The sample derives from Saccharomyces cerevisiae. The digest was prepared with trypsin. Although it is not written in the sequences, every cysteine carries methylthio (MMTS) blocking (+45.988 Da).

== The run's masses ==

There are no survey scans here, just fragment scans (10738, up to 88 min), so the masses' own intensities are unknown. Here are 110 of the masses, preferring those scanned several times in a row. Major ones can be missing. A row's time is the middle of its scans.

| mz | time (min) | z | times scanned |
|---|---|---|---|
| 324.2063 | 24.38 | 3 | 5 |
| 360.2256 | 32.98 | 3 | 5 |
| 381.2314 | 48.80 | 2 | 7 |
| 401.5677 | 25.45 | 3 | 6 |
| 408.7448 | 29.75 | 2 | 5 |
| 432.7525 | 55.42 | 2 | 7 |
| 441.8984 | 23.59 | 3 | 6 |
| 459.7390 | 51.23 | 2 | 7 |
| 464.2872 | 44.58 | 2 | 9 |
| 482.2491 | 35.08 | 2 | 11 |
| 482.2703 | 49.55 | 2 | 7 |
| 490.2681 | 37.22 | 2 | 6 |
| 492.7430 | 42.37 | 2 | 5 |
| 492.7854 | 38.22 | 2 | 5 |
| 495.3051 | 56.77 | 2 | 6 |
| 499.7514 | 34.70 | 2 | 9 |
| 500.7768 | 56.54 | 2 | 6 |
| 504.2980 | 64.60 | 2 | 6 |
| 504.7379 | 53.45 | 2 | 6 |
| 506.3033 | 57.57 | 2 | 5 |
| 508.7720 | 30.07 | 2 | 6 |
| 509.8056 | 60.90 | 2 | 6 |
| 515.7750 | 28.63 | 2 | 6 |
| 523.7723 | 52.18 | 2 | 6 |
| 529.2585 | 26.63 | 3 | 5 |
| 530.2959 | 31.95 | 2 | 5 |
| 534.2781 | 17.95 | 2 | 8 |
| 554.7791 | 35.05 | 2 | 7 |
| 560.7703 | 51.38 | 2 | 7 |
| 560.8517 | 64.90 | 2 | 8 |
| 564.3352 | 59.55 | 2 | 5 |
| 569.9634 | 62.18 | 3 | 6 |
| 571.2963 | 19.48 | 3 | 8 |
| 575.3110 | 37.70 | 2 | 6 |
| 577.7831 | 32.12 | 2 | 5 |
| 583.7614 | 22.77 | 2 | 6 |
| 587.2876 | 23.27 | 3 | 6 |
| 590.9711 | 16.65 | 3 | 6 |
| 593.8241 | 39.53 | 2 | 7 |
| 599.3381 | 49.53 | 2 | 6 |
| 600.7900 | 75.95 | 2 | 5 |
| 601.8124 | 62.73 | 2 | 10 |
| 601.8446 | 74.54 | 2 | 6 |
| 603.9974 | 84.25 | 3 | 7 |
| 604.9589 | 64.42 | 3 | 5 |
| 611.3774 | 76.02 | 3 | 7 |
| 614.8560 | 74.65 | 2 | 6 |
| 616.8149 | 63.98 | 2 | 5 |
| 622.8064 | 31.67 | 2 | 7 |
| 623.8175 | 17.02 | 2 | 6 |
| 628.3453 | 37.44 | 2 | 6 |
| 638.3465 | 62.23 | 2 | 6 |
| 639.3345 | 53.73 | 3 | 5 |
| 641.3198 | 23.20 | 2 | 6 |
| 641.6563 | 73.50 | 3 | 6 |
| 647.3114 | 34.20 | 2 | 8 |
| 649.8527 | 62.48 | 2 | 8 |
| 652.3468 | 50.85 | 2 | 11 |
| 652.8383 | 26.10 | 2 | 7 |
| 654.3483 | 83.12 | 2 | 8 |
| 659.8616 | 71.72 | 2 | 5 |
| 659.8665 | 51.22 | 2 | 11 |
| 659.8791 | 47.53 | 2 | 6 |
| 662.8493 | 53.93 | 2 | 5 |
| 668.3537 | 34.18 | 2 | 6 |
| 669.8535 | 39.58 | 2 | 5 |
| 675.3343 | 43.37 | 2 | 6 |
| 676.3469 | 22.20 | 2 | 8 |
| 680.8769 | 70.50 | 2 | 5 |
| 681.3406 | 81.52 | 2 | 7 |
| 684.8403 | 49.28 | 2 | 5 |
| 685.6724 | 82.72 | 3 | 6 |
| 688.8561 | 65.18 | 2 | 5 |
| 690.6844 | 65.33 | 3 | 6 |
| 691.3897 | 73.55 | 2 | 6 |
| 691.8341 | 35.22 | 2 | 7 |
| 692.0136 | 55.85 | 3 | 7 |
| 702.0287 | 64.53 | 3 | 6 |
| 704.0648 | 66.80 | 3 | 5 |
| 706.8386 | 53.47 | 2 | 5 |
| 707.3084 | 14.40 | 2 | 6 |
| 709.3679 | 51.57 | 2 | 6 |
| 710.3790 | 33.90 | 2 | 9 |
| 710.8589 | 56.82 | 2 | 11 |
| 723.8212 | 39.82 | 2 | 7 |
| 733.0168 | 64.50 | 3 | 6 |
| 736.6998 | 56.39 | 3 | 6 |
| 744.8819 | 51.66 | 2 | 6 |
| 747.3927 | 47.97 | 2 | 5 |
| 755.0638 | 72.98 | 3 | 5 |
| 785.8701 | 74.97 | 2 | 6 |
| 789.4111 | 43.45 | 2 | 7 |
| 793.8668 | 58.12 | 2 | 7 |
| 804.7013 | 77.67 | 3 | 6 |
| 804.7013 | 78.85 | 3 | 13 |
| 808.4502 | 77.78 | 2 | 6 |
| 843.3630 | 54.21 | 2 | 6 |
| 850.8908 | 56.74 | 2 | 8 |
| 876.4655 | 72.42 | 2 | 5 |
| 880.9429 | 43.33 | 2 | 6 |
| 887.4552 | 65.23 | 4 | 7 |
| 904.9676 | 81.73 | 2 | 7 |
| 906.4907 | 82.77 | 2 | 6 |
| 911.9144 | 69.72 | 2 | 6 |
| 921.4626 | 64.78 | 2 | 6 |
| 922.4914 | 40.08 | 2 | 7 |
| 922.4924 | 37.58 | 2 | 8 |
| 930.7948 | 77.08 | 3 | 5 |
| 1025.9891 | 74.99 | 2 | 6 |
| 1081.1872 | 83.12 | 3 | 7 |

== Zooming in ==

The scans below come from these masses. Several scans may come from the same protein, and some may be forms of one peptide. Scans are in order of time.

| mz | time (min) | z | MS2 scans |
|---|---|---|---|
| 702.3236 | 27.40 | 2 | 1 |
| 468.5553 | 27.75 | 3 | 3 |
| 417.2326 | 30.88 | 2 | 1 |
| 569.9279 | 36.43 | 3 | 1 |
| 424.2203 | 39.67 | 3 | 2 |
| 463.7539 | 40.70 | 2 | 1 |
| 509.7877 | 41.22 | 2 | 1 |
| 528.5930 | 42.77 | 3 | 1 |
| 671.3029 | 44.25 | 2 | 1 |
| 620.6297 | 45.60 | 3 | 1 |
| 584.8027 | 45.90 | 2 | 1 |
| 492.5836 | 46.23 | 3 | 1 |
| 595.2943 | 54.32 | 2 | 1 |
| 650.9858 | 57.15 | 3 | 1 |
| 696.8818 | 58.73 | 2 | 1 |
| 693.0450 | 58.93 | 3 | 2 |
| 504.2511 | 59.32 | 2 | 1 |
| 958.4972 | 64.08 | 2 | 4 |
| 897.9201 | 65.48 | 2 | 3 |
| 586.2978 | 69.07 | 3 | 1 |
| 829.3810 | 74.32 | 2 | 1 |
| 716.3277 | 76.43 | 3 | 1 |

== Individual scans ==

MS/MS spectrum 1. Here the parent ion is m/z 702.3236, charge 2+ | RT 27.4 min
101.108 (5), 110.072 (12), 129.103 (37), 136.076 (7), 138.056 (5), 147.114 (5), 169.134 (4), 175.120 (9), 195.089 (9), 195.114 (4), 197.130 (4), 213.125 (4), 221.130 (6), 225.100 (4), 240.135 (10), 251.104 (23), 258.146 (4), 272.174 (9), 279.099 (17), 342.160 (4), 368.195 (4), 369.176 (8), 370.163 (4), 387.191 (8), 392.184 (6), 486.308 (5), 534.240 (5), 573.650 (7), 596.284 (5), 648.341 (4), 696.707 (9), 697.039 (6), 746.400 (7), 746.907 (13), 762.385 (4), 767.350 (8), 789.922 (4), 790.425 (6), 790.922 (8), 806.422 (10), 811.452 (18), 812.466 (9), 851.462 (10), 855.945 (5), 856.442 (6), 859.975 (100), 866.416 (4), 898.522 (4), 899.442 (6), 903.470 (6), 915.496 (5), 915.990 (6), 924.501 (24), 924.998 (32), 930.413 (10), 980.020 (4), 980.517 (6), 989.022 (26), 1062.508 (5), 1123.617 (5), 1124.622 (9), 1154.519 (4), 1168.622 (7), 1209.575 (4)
Explained peaks: 110.072 is immonium H, 136.076 is immonium Y, 175.120 is y1, 195.089 is b2, 272.174 is y2, 342.160 is b3, 596.284 is y9-H2O++, 762.385 is y6, 899.442 is y7, 1062.508 is y8, 1209.575 is y9
Assignment: GHFYHVFDEPR
Certainty: strong
Runners-up: none
Source protein: Protein CWH43 (CWH43, P25618)

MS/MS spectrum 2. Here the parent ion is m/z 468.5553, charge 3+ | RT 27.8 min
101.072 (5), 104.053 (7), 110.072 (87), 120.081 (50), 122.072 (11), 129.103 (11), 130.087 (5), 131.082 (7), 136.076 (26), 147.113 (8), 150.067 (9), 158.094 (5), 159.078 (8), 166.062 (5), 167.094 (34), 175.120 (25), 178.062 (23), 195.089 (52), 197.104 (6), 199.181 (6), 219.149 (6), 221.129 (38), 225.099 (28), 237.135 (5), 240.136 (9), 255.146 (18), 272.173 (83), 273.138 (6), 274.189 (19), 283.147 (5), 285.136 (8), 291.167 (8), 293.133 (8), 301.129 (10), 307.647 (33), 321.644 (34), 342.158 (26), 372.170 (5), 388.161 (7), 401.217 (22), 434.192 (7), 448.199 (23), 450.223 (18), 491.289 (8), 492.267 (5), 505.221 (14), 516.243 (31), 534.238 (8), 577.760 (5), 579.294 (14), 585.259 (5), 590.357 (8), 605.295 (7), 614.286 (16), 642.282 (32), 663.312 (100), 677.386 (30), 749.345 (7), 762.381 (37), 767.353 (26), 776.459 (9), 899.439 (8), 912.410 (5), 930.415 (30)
The same neutral mass as scan 1, in a different charge state and at about the same time. The peaks in common include that scan's b2, b3, y1, y2, y6 and y7.
Explained peaks: 110.072 is immonium H, 120.081 is immonium F, 136.076 is immonium Y, 158.094 is y1-NH3, 167.094 is a2, 175.120 is y1, 195.089 is b2, 237.135 is internal HV, 255.146 is y2-NH3, 272.173 is y2, 273.138 is internal YH-CO, 285.136 is internal HF, 301.129 is internal YH, 321.644 is b5++, 342.158 is b3, 401.217 is y3, 448.199 is internal HFY, 450.223 is y7++, 505.221 is b4, 516.243 is y4, 585.259 is internal HFYH, 605.295 is y9++, 614.286 is a5, 642.282 is b5, 663.312 is y5, 762.381 is y6, 899.439 is y7
Assignment: GHFYHVFDEPR
Certainty: very strong
Runners-up: none
Source protein: Protein CWH43 (CWH43, P25618)

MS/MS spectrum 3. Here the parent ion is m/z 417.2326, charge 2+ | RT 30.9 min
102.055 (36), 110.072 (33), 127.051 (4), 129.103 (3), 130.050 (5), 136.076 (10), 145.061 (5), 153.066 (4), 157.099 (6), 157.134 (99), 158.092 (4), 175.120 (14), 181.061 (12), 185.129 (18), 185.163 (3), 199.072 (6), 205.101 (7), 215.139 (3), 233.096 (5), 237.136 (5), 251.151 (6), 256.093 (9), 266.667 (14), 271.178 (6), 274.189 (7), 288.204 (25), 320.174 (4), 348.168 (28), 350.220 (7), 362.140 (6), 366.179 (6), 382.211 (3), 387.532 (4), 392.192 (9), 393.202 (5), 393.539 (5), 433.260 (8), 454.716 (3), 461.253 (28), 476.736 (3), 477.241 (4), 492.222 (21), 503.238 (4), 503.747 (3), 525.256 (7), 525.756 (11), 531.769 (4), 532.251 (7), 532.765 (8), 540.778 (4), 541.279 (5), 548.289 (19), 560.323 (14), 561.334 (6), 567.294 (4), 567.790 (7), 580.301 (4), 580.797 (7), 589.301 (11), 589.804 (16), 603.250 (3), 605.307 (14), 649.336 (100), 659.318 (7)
Explained peaks: 102.055 is immonium E, 157.134 is a2, 158.092 is y1-NH3, 175.120 is y1, 185.129 is b2, 271.178 is y2-NH3, 288.204 is y2, 362.140 is internal TME, 548.289 is y4, 649.336 is y5
Assignment: AITMEIR
Certainty: strong
Runners-up: none
Source protein: Succinate dehydrogenase [ubiquinone] flavoprotein subunit, mitochondrial (SDH1, Q00711) (or a close relative)

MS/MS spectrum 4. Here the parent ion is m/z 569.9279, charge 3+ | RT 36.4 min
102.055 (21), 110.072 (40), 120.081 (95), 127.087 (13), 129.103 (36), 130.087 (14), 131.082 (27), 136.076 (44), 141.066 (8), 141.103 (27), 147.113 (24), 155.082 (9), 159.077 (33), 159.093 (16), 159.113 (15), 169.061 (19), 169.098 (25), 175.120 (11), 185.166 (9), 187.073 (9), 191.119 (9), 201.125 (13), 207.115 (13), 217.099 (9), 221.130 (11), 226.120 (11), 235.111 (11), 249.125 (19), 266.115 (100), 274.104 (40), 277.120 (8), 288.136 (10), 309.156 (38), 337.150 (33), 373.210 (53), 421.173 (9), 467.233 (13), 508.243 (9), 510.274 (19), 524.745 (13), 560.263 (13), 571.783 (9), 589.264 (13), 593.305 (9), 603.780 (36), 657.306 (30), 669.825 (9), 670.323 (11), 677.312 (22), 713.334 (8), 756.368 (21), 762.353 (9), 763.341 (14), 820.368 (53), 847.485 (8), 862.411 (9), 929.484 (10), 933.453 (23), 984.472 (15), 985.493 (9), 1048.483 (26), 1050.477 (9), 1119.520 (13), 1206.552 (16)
Explained peaks: 102.055 is a1, 110.072 is immonium H, 120.081 is immonium F, 127.087 is internal GP-CO, 129.103 is y1-H2O, 130.087 is y1-NH3, 136.076 is immonium Y, 141.103 is internal PA-CO, 147.113 is y1, 155.082 is internal GP, 159.077 is a2, 169.061 is b2-H2O, 169.098 is internal PA, 187.073 is b2, 207.115 is internal FS-CO, 217.099 is internal FS-H2O, 226.120 is internal GPA, 235.111 is internal FS, 266.115 is b3-H2O, 274.104 is internal SAD, 337.150 is b4-H2O, 373.210 is y3, 421.173 is internal FSAD, 467.233 is y7++, 510.274 is y4, 524.745 is y8++, 560.263 is y9++, 571.783 is y10-CH4SO++, 589.264 is b6, 593.305 is y5-CH4SO, 603.780 is y10++, 657.306 is y5, 677.312 is y11++, 756.368 is y6-CH4SO, 820.368 is y6, 933.453 is y7, 1048.483 is y8, 1119.520 is y9, 1206.552 is y10
Assignment: EGPAFSADLYM(ox)HPEK
Certainty: very strong
Runners-up: none
Source protein: Small ribosomal subunit protein mS35 (RSM24, Q03976)

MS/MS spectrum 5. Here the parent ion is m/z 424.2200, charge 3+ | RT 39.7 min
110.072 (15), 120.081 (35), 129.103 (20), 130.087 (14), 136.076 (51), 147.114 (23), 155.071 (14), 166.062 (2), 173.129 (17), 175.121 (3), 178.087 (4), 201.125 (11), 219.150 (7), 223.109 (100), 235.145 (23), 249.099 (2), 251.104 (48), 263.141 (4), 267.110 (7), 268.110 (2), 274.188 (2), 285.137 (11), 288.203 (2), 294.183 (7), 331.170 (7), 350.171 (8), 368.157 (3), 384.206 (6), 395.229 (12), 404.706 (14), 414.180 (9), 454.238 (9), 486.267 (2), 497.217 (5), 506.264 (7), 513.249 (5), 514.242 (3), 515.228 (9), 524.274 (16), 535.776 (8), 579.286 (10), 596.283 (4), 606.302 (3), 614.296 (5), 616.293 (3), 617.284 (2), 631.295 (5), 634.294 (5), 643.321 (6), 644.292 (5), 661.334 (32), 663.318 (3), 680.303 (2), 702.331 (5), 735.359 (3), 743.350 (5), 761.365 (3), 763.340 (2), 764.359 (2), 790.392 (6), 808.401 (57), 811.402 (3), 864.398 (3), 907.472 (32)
Explained peaks: 110.072 is immonium H, 120.081 is immonium F, 129.103 is y1-H2O, 130.087 is y1-NH3, 136.076 is immonium Y, 147.114 is y1, 173.129 is a2, 201.125 is b2, 223.109 is internal SY-CO, 235.145 is internal YV-CO, 249.099 is internal HE-H2O, 251.104 is internal SY, 263.141 is internal YV, 267.110 is internal HE, 285.137 is internal FH, 294.183 is y2, 331.170 is y5++, 350.171 is internal SYV, 368.157 is internal HET, 384.206 is internal VFH, 395.229 is y3, 404.706 is y6++, 414.180 is internal FHE, 454.238 is y7++, 506.264 is y4-H2O, 513.249 is internal VFHE, 515.228 is internal FHET, 524.274 is y4, 535.776 is y8++, 579.286 is y9++, 643.321 is y5-H2O, 661.334 is y5, 790.392 is y6-H2O, 808.401 is y6, 907.472 is y7
Assignment: ISYVFHETFK
Certainty: very strong
Runners-up: none
Source protein: Vacuolar protein sorting-associated protein 1 (VPS1, P21576)

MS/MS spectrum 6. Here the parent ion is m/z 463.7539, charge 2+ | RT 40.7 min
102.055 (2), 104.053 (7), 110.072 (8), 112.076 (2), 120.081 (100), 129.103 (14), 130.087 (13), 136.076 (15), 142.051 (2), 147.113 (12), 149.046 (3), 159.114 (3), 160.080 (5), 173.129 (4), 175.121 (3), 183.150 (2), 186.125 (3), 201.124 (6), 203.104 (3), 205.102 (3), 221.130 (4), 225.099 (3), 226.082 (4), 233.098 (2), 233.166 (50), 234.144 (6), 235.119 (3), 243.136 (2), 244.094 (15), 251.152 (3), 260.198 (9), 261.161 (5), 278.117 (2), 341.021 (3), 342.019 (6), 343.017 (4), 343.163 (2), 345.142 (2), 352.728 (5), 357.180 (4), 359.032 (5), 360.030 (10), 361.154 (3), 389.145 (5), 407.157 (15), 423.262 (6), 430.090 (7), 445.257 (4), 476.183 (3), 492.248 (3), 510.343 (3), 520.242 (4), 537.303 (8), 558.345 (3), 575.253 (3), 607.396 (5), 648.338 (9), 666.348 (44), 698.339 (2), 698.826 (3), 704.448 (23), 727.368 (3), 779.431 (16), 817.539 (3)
Explained peaks: 102.055 is immonium E, 120.081 is immonium F, 129.103 is y1-H2O, 130.087 is y1-NH3, 136.076 is immonium Y, 147.113 is y1, 226.082 is internal EN-H2O, 233.166 is a2, 243.136 is internal IE, 244.094 is internal EN, 260.198 is y2, 261.161 is b2, 278.117 is internal NY, 357.180 is internal IEN, 389.145 is internal ENY-H2O, 407.157 is internal ENY, 423.262 is y3, 520.242 is internal IENY, 537.303 is y4, 648.338 is y5-H2O, 666.348 is y5, 779.431 is y6
Assignment: FIENYLK
Certainty: very strong
Runners-up: none
Source protein: ATP synthase subunit K, mitochondrial (ATP19, P81451)
Looks chimeric with: MTENVLPPHILK/3 at m/z 464.60, with 233.098 is b2, 476.183 is b4, 510.343 is y4, 575.253 is b5, 607.396 is y5, 704.448 is y6

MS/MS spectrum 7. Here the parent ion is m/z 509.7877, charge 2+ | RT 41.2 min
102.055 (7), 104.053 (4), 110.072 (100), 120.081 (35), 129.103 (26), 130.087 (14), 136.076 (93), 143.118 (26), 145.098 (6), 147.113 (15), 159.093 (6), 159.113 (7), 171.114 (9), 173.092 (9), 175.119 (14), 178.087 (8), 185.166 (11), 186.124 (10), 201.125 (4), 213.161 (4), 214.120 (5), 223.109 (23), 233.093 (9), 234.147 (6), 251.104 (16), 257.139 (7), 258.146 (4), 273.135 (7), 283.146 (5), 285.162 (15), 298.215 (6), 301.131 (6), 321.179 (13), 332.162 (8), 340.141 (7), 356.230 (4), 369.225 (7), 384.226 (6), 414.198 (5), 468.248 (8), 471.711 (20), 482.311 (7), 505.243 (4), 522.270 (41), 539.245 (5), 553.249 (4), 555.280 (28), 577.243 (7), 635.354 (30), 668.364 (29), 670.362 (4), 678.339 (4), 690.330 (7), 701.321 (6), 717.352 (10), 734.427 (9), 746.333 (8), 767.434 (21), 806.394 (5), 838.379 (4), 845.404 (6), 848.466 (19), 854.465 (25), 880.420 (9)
Explained peaks: 136.076 is immonium Y, 143.118 is a2, 171.114 is b2, 175.119 is y1, 356.230 is a4, 384.226 is b4, 505.243 is y4-NH3, 522.270 is y4, 635.354 is y5, 734.427 is y6, 848.466 is y7
Assignment: GINVLPSYR
Certainty: very strong
Runners-up: none
Source protein: Ribosome assembly protein RSM22, mitochondrial (RSM22, P36056)
Looks chimeric with: YSVISFSSK/2 at m/z 509.27, with 147.113 is y1, 234.147 is y2, 251.104 is b2, 321.179 is y3, 468.248 is y4, 555.280 is y5, 668.364 is y6, 767.434 is y7, 854.465 is y8

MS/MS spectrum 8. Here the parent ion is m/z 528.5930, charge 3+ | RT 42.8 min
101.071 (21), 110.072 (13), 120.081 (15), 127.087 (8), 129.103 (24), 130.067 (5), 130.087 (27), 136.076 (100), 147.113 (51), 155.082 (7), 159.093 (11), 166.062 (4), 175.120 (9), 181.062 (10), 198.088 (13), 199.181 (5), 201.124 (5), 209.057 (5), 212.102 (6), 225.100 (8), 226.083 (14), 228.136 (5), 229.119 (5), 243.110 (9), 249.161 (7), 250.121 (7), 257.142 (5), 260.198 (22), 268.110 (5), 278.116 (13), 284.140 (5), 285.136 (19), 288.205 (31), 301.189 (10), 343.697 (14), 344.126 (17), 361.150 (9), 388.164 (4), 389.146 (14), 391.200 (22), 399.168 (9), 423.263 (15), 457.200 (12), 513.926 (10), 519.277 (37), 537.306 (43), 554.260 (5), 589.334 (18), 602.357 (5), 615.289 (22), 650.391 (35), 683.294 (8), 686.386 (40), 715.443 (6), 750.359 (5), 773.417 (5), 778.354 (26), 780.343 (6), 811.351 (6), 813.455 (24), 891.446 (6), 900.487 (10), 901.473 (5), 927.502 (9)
Explained peaks: 101.071 is immonium Q, 110.072 is immonium H, 120.081 is immonium F, 159.093 is immonium W, 175.120 is y1, 257.142 is a2, 285.136 is b2, 288.205 is y2, 343.697 is y6++, 399.168 is internal PWD, 589.334 is y5, 683.294 is b5, 686.386 is y6, 773.417 is y7, 811.351 is b6, 901.473 is y8
Assignment: FHPWDQSPSVDLR
Certainty: very strong
Runners-up: none
Source protein: Protein MSS51, mitochondrial (MSS51, P32335)
Looks chimeric with: QNYLNYIK/2 at m/z 528.28, with 147.113 is y1, 243.110 is b2, 260.198 is y2, 423.263 is y3, 537.306 is y4, 650.391 is y5, 813.455 is y6, 927.502 is y7

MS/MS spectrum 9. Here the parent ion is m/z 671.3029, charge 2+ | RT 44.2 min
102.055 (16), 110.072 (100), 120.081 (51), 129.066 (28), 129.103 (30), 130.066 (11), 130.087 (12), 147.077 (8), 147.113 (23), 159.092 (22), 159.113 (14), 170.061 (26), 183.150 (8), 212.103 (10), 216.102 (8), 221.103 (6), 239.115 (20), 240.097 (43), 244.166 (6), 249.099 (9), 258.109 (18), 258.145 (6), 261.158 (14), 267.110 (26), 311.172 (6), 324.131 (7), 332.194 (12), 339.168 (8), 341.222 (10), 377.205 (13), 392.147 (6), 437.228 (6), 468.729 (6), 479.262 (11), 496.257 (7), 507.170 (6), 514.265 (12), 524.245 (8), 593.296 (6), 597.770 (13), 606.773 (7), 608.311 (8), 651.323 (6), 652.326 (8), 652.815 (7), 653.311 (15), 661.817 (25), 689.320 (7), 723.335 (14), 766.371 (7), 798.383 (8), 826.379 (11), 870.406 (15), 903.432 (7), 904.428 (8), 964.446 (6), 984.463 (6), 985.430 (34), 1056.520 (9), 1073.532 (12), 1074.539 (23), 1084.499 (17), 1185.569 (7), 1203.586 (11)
Explained peaks: 102.055 is a1, 120.081 is immonium F, 129.103 is y1-H2O, 130.087 is y1-NH3, 147.113 is y1, 240.097 is b2-H2O, 258.109 is b2, 261.158 is y2, 332.194 is y3, 339.168 is b3-H2O, 392.147 is internal FDE, 479.262 is y4, 507.170 is internal DFDE, 597.770 is y10-H2O++, 606.773 is y10++, 608.311 is y5, 723.335 is y6, 870.406 is y7, 985.430 is y8, 1084.499 is y9
Assignment: EQVDFDEFANK
Certainty: very strong
Runners-up: none
Source protein: Medium-chain fatty acid ethyl ester synthase/esterase 2 (EHT1, P38295)

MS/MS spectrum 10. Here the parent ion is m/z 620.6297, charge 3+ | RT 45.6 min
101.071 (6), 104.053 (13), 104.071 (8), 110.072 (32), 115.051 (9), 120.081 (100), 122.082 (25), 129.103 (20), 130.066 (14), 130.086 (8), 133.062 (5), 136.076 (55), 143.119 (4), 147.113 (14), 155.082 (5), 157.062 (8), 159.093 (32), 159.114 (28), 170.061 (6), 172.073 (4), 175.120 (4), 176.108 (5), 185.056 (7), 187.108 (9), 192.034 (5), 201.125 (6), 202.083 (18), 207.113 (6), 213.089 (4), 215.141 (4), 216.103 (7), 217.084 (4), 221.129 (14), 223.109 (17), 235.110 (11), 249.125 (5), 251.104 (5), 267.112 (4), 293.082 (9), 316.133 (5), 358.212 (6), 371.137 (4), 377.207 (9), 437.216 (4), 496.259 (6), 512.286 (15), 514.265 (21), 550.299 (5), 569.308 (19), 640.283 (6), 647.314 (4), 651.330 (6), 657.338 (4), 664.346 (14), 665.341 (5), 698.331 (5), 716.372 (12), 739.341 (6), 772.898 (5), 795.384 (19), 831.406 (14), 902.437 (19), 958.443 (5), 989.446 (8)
Explained peaks: 104.053 is immonium M, 110.072 is immonium H, 120.081 is immonium F, 129.103 is y1-H2O, 130.086 is y1-NH3, 136.076 is immonium Y, 147.113 is y1, 155.082 is internal GP, 207.113 is internal YA-CO, 235.110 is internal YA, 358.212 is y3, 437.216 is b4, 512.286 is y5, 550.299 is b5, 569.308 is y6, 647.314 is b6-NH3, 664.346 is b6, 716.372 is y7, 795.384 is b7, 831.406 is y8, 902.437 is y9, 958.443 is b8
Assignment: LAHDLNMYADFGPGPNK
Certainty: very strong
Runners-up: none
Source protein: Protein CWH43 (CWH43, P25618)

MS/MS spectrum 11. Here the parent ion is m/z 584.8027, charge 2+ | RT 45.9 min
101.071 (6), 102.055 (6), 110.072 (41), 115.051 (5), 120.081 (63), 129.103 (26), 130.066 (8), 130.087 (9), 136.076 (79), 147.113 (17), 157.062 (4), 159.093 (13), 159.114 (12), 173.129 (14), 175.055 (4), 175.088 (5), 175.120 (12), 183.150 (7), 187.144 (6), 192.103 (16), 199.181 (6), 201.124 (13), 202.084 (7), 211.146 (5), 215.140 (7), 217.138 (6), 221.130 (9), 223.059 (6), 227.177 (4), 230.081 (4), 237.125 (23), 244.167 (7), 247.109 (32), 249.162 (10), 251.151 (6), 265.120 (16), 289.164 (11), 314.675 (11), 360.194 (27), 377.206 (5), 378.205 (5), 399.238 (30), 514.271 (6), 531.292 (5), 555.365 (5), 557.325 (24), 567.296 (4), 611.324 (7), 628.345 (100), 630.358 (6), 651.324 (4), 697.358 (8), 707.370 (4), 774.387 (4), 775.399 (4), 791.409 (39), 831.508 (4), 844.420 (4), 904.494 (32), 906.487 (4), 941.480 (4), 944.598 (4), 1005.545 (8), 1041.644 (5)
Explained peaks: 102.055 is immonium E, 136.076 is immonium Y, 175.120 is y1, 183.150 is internal PL-CO, 187.144 is internal TL-CO, 211.146 is internal PL, 215.140 is internal TL, 237.125 is a2, 247.109 is b2-H2O, 265.120 is b2, 289.164 is y2, 314.675 is y5++, 360.194 is b3-H2O, 378.205 is b3, 531.292 is y4, 611.324 is y5-NH3, 628.345 is y5, 774.387 is y6-NH3, 791.409 is y6, 904.494 is y7, 1005.545 is y8
Assignment: YTLYPLENR
Certainty: very strong
Runners-up: none
Source protein: Protein MSS51, mitochondrial (MSS51, P32335)

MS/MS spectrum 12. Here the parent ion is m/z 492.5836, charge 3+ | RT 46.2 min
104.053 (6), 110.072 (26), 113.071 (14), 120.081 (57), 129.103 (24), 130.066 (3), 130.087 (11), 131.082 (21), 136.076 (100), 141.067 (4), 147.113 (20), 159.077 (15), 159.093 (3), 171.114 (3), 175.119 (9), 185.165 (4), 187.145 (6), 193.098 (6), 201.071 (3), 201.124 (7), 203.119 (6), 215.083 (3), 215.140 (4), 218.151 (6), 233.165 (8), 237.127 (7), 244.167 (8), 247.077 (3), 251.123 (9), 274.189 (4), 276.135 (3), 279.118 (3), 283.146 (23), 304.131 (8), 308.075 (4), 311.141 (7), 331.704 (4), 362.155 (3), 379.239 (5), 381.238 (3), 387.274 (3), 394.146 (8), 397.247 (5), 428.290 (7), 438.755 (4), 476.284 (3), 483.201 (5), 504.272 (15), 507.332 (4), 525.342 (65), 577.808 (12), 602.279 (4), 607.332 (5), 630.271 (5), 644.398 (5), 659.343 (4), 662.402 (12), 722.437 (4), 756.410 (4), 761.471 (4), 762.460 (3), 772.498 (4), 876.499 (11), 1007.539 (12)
Explained peaks: 104.053 is immonium M, 110.072 is immonium H, 120.081 is immonium F, 129.103 is y1-H2O, 130.087 is y1-NH3, 131.082 is a2, 136.076 is immonium Y, 141.067 is b2-H2O, 147.113 is y1, 159.077 is b2, 201.124 is y2-NH3, 218.151 is y2, 247.077 is internal MD, 251.123 is internal FM-CO, 279.118 is internal FM, 283.146 is internal YF-CO, 304.131 is b3-H2O, 311.141 is internal YF, 331.704 is y6++, 379.239 is internal PPLA, 381.238 is y7++, 394.146 is internal FMD, 428.290 is y4, 438.755 is y8++, 483.201 is internal MDVH, 504.272 is y9++, 525.342 is y5, 577.808 is y10++, 659.343 is y11++, 662.402 is y6, 761.471 is y7, 876.499 is y8, 1007.539 is y9
Assignment: GTYFMDVHPPLAK
Certainty: very strong
Runners-up: none
Source protein: Dolichyl-phosphate-mannose--protein mannosyltransferase 1 (PMT1, P33775)

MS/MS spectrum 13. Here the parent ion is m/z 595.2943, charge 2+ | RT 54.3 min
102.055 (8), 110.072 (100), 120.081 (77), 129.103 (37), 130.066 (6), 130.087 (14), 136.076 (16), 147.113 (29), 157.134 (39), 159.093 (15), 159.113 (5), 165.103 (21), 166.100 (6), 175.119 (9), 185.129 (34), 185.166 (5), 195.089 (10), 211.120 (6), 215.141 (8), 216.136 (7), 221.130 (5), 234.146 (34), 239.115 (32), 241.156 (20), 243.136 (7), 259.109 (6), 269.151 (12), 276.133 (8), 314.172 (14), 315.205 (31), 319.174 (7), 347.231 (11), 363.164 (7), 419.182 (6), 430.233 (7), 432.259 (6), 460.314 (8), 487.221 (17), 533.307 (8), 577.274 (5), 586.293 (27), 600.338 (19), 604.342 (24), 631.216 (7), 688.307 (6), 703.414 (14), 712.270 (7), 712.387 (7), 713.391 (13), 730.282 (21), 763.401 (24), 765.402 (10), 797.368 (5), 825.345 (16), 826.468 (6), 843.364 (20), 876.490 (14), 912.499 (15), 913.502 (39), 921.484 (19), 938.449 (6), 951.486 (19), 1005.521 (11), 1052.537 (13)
Explained peaks: 110.072 is immonium H, 129.103 is y1-H2O, 130.087 is y1-NH3, 147.113 is y1, 159.093 is immonium W, 211.120 is a2, 216.136 is y2-H2O, 234.146 is y2, 239.115 is b2, 347.231 is y3, 419.182 is internal GCVL, 460.314 is y4, 586.293 is parent-H2O++, 631.216 is b5, 712.270 is b6-H2O, 730.282 is b6, 765.402 is y7, 825.345 is b7-H2O, 843.364 is b7, 938.449 is b8-H2O, 951.486 is y8, 1052.537 is y9
Assignment: HTWGCVLLSK
Certainty: very strong
Runners-up: none
Source protein: Protein CWH43 (CWH43, P25618)

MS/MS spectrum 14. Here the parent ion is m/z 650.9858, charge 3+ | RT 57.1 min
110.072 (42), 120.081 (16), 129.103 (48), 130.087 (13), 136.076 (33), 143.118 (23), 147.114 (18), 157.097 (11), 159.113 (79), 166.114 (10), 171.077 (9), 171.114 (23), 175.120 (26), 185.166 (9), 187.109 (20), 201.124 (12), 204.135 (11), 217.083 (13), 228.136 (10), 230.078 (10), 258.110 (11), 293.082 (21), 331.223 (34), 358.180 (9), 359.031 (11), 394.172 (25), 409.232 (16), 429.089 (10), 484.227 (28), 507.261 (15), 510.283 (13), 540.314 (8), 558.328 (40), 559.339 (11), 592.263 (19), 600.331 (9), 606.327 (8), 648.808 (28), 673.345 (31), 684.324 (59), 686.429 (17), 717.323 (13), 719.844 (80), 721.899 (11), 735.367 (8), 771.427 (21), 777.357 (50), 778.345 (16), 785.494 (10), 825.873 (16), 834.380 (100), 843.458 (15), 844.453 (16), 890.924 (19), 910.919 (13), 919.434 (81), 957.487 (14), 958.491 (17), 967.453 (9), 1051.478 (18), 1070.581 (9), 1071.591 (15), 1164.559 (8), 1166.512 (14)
Explained peaks: 120.081 is immonium F, 143.118 is a2, 166.114 is y2++, 171.114 is b2, 175.120 is y1, 217.083 is internal TD, 228.136 is internal LN, 230.078 is internal ND, 258.110 is internal DAA, 331.223 is y2, 484.227 is y7++, 592.263 is y9++, 648.808 is y10++, 684.324 is y11++, 719.844 is y12++, 777.357 is y13++, 825.873 is y14-NH3++, 834.380 is y14++, 890.924 is y15++, 910.919 is y16-NH3++, 919.434 is y16++, 967.453 is y7
Assignment: LGLNDAAITDEFNMDRR
Certainty: very strong
Runners-up: none
Source protein: Small ribosomal subunit protein uS15m (MRPS28, P21771)

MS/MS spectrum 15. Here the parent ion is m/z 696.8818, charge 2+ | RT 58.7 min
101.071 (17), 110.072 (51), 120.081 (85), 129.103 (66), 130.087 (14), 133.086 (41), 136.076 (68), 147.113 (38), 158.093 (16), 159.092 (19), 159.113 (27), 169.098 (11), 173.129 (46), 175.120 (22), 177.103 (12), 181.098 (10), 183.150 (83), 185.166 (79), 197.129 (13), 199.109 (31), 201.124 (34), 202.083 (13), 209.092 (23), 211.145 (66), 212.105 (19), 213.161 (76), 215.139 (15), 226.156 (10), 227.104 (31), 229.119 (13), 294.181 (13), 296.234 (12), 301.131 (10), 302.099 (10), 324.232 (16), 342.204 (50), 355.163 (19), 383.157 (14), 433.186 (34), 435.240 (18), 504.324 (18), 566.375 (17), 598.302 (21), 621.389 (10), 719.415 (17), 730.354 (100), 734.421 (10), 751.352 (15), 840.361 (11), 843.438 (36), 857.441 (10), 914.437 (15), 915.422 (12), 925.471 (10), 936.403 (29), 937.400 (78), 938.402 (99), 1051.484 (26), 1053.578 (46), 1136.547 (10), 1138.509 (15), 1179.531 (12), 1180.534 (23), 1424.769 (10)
Explained peaks: 110.072 is immonium H, 136.076 is immonium Y, 199.109 is a2, 209.092 is b2-H2O, 227.104 is b2, 324.232 is internal IPI, 433.186 is y3, 435.240 is internal PTVH, 598.302 is internal PTVHY, 730.354 is y6, 843.438 is y7, 1053.578 is y9
Assignment: EPIPIIPTVHYN
Certainty: moderate
Runners-up: none
Source protein: Succinate dehydrogenase [ubiquinone] flavoprotein subunit, mitochondrial (SDH1, Q00711), if the peptide is right

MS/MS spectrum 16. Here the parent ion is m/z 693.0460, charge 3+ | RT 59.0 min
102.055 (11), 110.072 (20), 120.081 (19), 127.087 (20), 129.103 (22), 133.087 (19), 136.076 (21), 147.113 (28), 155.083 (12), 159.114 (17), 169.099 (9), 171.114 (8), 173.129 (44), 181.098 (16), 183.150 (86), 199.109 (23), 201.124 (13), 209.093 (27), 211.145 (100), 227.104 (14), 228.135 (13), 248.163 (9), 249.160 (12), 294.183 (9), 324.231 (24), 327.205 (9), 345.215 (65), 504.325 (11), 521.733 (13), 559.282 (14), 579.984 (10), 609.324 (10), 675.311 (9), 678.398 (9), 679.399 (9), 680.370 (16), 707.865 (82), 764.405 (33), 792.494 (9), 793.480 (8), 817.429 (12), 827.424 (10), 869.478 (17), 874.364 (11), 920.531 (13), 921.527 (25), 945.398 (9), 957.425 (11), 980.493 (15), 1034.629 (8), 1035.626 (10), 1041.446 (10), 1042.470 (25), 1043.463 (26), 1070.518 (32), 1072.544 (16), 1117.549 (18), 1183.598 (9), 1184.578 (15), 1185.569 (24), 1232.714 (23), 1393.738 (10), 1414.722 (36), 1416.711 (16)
Explained peaks: 102.055 is a1, 110.072 is immonium H, 129.103 is y1-H2O, 136.076 is immonium Y, 147.113 is y1, 199.109 is a2, 209.093 is b2-H2O, 227.104 is b2, 228.135 is internal GGI, 248.163 is y2, 249.160 is y5-H2O++, 324.231 is internal IPI, 327.205 is y3-H2O, 345.215 is y3, 559.282 is y10++, 579.984 is y16+++, 707.865 is y13++, 764.405 is y14++, 817.429 is y8, 869.478 is y16++, 980.493 is y9, 1117.549 is y10, 1414.722 is y13
Assignment: EPIPIIPTVHYNMGGIPTK
Certainty: very strong
Runners-up: none
Source protein: Succinate dehydrogenase [ubiquinone] flavoprotein subunit, mitochondrial (SDH1, Q00711)

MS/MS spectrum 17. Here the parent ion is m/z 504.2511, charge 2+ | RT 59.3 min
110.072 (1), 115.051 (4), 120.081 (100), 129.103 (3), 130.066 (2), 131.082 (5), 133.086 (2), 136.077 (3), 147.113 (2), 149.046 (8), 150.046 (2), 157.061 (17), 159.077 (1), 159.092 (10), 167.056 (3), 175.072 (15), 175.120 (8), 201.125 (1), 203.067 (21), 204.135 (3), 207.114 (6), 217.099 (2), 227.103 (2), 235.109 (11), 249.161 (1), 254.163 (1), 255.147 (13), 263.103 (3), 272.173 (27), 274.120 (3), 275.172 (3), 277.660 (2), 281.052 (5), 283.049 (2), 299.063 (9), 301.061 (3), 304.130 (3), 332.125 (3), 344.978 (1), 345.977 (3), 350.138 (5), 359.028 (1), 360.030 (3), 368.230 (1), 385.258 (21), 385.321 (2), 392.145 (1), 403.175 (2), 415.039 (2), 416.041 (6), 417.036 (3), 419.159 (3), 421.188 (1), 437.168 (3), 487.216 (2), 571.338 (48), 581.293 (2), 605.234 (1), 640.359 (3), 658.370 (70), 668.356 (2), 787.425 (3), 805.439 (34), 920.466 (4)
Explained peaks: 120.081 is immonium F, 159.092 is immonium W, 175.072 is a2, 175.120 is y1, 203.067 is b2, 207.114 is internal FS-CO, 217.099 is internal FS-H2O, 235.109 is internal FS, 254.163 is y2-H2O, 255.147 is y2-NH3, 263.103 is internal DF, 272.173 is y2, 274.120 is internal SW, 277.660 is y4-NH3++, 332.125 is b3-H2O, 350.138 is b3, 368.230 is y3-NH3, 385.258 is y3, 403.175 is internal FSW-H2O, 419.159 is b4-H2O, 421.188 is internal FSW, 437.168 is b4, 571.338 is y4, 605.234 is b5-H2O, 640.359 is y5-H2O, 658.370 is y5, 787.425 is y6-H2O, 805.439 is y6, 920.466 is y7
Assignment: SDFSWLPR
Certainty: very strong
Runners-up: none
Source protein: Protein PET20, mitochondrial (PET20, Q99373)

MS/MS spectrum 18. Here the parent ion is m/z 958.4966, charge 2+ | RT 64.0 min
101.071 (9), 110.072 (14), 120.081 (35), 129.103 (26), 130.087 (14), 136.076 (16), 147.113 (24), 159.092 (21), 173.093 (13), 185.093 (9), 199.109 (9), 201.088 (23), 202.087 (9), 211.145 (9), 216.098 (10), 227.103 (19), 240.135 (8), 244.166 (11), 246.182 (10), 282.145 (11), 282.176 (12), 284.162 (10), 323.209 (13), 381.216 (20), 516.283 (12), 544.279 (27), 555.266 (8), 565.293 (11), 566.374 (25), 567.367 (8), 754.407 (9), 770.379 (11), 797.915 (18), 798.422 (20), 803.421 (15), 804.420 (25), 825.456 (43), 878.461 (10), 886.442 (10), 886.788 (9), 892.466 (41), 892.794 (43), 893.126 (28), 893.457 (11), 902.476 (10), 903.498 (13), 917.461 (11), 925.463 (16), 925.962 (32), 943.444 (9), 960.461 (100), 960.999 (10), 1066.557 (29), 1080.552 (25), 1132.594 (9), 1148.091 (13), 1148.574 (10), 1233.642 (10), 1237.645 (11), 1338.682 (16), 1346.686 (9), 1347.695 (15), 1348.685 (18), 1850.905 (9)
Explained peaks: 129.103 is y1-H2O, 130.087 is y1-NH3, 147.113 is y1, 173.093 is a2, 201.088 is b2, 803.421 is y7, 902.476 is y8
Assignment: AELSGLNTEVVGIEDIEK
Certainty: weak
Runners-up: none
Source protein: Small ribosomal subunit protein uS15m (MRPS28, P21771), if the peptide is right

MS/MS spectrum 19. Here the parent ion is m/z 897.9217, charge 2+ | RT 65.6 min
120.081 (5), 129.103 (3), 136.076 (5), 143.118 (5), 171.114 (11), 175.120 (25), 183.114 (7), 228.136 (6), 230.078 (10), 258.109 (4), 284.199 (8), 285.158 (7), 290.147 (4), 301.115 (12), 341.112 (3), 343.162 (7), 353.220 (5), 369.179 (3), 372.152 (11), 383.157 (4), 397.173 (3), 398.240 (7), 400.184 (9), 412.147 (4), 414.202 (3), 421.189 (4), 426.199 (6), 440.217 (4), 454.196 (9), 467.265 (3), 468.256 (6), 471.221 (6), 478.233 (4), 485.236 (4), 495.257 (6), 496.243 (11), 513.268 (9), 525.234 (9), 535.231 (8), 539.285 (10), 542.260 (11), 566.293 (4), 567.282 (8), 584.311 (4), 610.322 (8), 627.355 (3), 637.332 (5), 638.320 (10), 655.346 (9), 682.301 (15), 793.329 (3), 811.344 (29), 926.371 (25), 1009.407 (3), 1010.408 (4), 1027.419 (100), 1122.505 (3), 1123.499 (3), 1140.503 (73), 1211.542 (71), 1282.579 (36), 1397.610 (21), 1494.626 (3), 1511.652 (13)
Compared with scan 14, this peptide measures about 156.11 Da lighter. Shared peaks include scan 14's b2 and y1. Moved by the same mass: that scan's y7 to 811.344 (y6 here).
Explained peaks: 120.081 is immonium F, 143.118 is a2, 171.114 is b2, 175.120 is y1, 228.136 is internal LN, 230.078 is internal ND, 258.109 is internal DAA, 284.199 is b3, 285.158 is internal GLN, 290.147 is y2, 301.115 is internal NDA, 343.162 is internal LND, 372.152 is internal NDAA, 398.240 is b4, 400.184 is internal GLND, 414.202 is internal LNDA, 421.189 is y3, 495.257 is b5-H2O, 496.243 is b5-NH3, 513.268 is b5, 535.231 is y4, 566.293 is b6-H2O, 567.282 is b6-NH3, 584.311 is b6, 637.332 is b7-H2O, 638.320 is b7-NH3, 655.346 is b7, 682.301 is y5, 793.329 is y6-H2O, 811.344 is y6, 926.371 is y7, 1009.407 is y8-H2O, 1027.419 is y8, 1140.503 is y9, 1211.542 is y10, 1282.579 is y11, 1397.610 is y12, 1494.626 is y13-NH3, 1511.652 is y13
Assignment: LGLNDAAITDEFNMDR
Certainty: very strong
Runners-up: none
Source protein: Small ribosomal subunit protein uS15m (MRPS28, P21771)

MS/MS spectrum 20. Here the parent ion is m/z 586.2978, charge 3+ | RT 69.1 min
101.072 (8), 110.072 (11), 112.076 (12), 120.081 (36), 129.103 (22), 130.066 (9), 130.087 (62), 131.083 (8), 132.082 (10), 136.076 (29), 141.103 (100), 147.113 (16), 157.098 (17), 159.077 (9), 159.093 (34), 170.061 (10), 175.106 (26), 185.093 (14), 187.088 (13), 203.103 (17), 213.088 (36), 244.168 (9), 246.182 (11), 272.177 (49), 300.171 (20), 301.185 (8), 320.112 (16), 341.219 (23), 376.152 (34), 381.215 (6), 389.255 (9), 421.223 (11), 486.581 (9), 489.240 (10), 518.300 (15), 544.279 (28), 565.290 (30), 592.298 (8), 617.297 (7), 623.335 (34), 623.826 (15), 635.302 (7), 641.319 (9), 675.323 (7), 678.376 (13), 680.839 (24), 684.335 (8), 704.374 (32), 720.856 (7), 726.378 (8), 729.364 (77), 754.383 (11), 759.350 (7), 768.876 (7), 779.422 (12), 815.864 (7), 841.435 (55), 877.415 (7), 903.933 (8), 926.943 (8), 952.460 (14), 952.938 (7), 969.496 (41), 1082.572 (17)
Explained peaks: 101.072 is immonium Q, 110.072 is immonium H, 136.076 is immonium Y, 159.093 is immonium W, 272.177 is a2, 300.171 is b2, 376.152 is internal PDY, 389.255 is y3, 421.223 is y6++, 486.581 is y11+++, 489.240 is internal PDYL, 518.300 is y4, 565.290 is internal LQHW, 617.297 is internal PDYLQ, 623.335 is y9++, 675.323 is b5, 680.839 is y10++, 704.374 is y5, 720.856 is y11-NH3++, 729.364 is y11++, 841.435 is y6, 952.460 is y7-NH3, 969.496 is y7, 1082.572 is y8
Assignment: IWPDYLQHWETLR
Certainty: very strong
Runners-up: none
Source protein: Phosphatidylglycerophosphatase GEP4, mitochondrial (GEP4, P38812)

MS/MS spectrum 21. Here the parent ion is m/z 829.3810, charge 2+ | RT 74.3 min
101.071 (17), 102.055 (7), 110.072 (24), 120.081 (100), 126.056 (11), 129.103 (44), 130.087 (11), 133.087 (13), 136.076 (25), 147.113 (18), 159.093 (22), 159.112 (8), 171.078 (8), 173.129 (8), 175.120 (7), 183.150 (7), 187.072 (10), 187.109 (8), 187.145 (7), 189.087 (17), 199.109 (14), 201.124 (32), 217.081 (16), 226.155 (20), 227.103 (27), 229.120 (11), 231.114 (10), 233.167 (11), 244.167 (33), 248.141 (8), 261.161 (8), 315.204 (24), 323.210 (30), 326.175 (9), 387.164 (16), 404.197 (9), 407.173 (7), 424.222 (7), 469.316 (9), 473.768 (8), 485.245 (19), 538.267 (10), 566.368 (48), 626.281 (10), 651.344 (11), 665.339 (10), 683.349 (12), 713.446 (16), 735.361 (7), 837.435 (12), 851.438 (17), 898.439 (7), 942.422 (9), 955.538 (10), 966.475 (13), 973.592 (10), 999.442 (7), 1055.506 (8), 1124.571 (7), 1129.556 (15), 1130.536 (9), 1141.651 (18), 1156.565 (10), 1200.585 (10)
Explained peaks: 102.055 is immonium E, 129.103 is y1-H2O, 130.087 is y1-NH3, 136.076 is immonium Y, 147.113 is y1, 159.093 is immonium W, 201.124 is a2, 229.120 is b2, 424.222 is y3, 538.267 is y4, 651.344 is y5, 837.435 is y6, 966.475 is y7, 1129.556 is y8, 1200.585 is y9
Assignment: DLNDAYEWLNNYK
Certainty: very strong
Runners-up: none
Source protein: Serine/threonine-protein kinase TOR1 (TOR1, P35169)

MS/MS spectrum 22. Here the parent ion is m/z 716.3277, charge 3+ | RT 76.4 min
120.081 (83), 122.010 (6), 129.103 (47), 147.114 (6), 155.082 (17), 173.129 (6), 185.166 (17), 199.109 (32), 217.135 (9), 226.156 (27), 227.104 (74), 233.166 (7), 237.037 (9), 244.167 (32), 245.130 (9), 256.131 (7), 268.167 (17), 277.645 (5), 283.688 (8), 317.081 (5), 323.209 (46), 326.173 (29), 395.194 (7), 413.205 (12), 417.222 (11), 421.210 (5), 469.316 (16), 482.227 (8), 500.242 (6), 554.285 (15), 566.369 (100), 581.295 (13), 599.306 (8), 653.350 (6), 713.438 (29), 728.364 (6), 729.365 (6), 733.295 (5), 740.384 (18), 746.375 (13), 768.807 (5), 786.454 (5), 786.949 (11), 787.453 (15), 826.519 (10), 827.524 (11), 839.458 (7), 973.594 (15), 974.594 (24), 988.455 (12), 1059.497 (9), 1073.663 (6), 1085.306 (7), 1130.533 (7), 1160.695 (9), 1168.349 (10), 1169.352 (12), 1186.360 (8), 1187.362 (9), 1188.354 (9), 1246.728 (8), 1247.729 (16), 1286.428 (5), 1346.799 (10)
Explained peaks: 185.166 is a2, 277.645 is y5++, 417.222 is y4, 554.285 is y5, 653.350 is y6, 733.295 is y14++, 740.384 is y7, 768.807 is y15++, 839.458 is y8, 988.455 is y9, 1059.497 is y10, 1130.533 is y11
Assignment: VIPGLMACGEAACVSVHGANR
Certainty: strong
Runners-up: none
Source protein: Succinate dehydrogenase [ubiquinone] flavoprotein subunit, mitochondrial (SDH1, Q00711) (or a close relative)

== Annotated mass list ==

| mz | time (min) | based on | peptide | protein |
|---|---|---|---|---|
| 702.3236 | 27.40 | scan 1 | GHFYHVFDEPR | CWH43 |
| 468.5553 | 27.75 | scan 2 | GHFYHVFDEPR | CWH43 |
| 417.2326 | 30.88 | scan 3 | AITMEIR | SDH1 (or a close relative) |
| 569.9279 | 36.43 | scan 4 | EGPAFSADLYM(ox)HPEK | RSM24 |
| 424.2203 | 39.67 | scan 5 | ISYVFHETFK | VPS1 |
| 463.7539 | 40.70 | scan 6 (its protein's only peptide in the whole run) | FIENYLK | ATP19 (rests on one peptide) |
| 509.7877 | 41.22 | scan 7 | GINVLPSYR | RSM22 |
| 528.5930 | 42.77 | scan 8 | FHPWDQSPSVDLR | MSS51 |
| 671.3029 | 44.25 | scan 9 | EQVDFDEFANK | EHT1 |
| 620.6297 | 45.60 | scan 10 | LAHDLNMYADFGPGPNK | CWH43 |
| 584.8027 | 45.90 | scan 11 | YTLYPLENR | MSS51 |
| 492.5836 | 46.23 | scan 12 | GTYFMDVHPPLAK | PMT1 |
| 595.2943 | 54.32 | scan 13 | HTWGCVLLSK | CWH43 |
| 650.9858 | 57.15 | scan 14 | LGLNDAAITDEFNMDRR | MRPS28 |
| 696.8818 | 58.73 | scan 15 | EPIPIIPTVHYN (uncertain) | SDH1, if the peptide is right |
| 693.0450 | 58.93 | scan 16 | EPIPIIPTVHYNMGGIPTK | SDH1 |
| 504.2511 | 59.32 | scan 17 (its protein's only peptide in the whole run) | SDFSWLPR | PET20 (rests on one peptide) |
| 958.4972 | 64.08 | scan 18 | AELSGLNTEVVGIEDIEK (uncertain) | MRPS28, if the peptide is right |
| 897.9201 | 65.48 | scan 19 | LGLNDAAITDEFNMDR | MRPS28 |
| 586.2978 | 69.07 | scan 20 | IWPDYLQHWETLR | GEP4 |
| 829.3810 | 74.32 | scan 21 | DLNDAYEWLNNYK | TOR1 |
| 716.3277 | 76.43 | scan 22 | VIPGLMACGEAACVSVHGANR | SDH1 (or a close relative) |

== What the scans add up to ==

- Scans 1, 2, 10 and 13: 3 peptides of Protein CWH43 (CWH43, P25618). These scans cover residues 736-762 and 940-950 of its 953 residues.
- Scans 3, 16 and 22: 3 peptides of Succinate dehydrogenase [ubiquinone] flavoprotein subunit, mitochondrial (SDH1, Q00711). These scans cover residues 337-343, 389-407 and 424-444 of its 640 residues. 2 of the peptides could also come from a close relative. Scan 15 may belong here too.
- Scans 8 and 11: 2 peptides of Protein MSS51, mitochondrial (MSS51, P32335). These scans cover residues 61-73 and 223-231 of its 436 residues.
- Scans 14 and 19: 2 peptides of Small ribosomal subunit protein uS15m (MRPS28, P21771). These scans cover residues 234-250 of its 286 residues. Scan 18 may belong here too.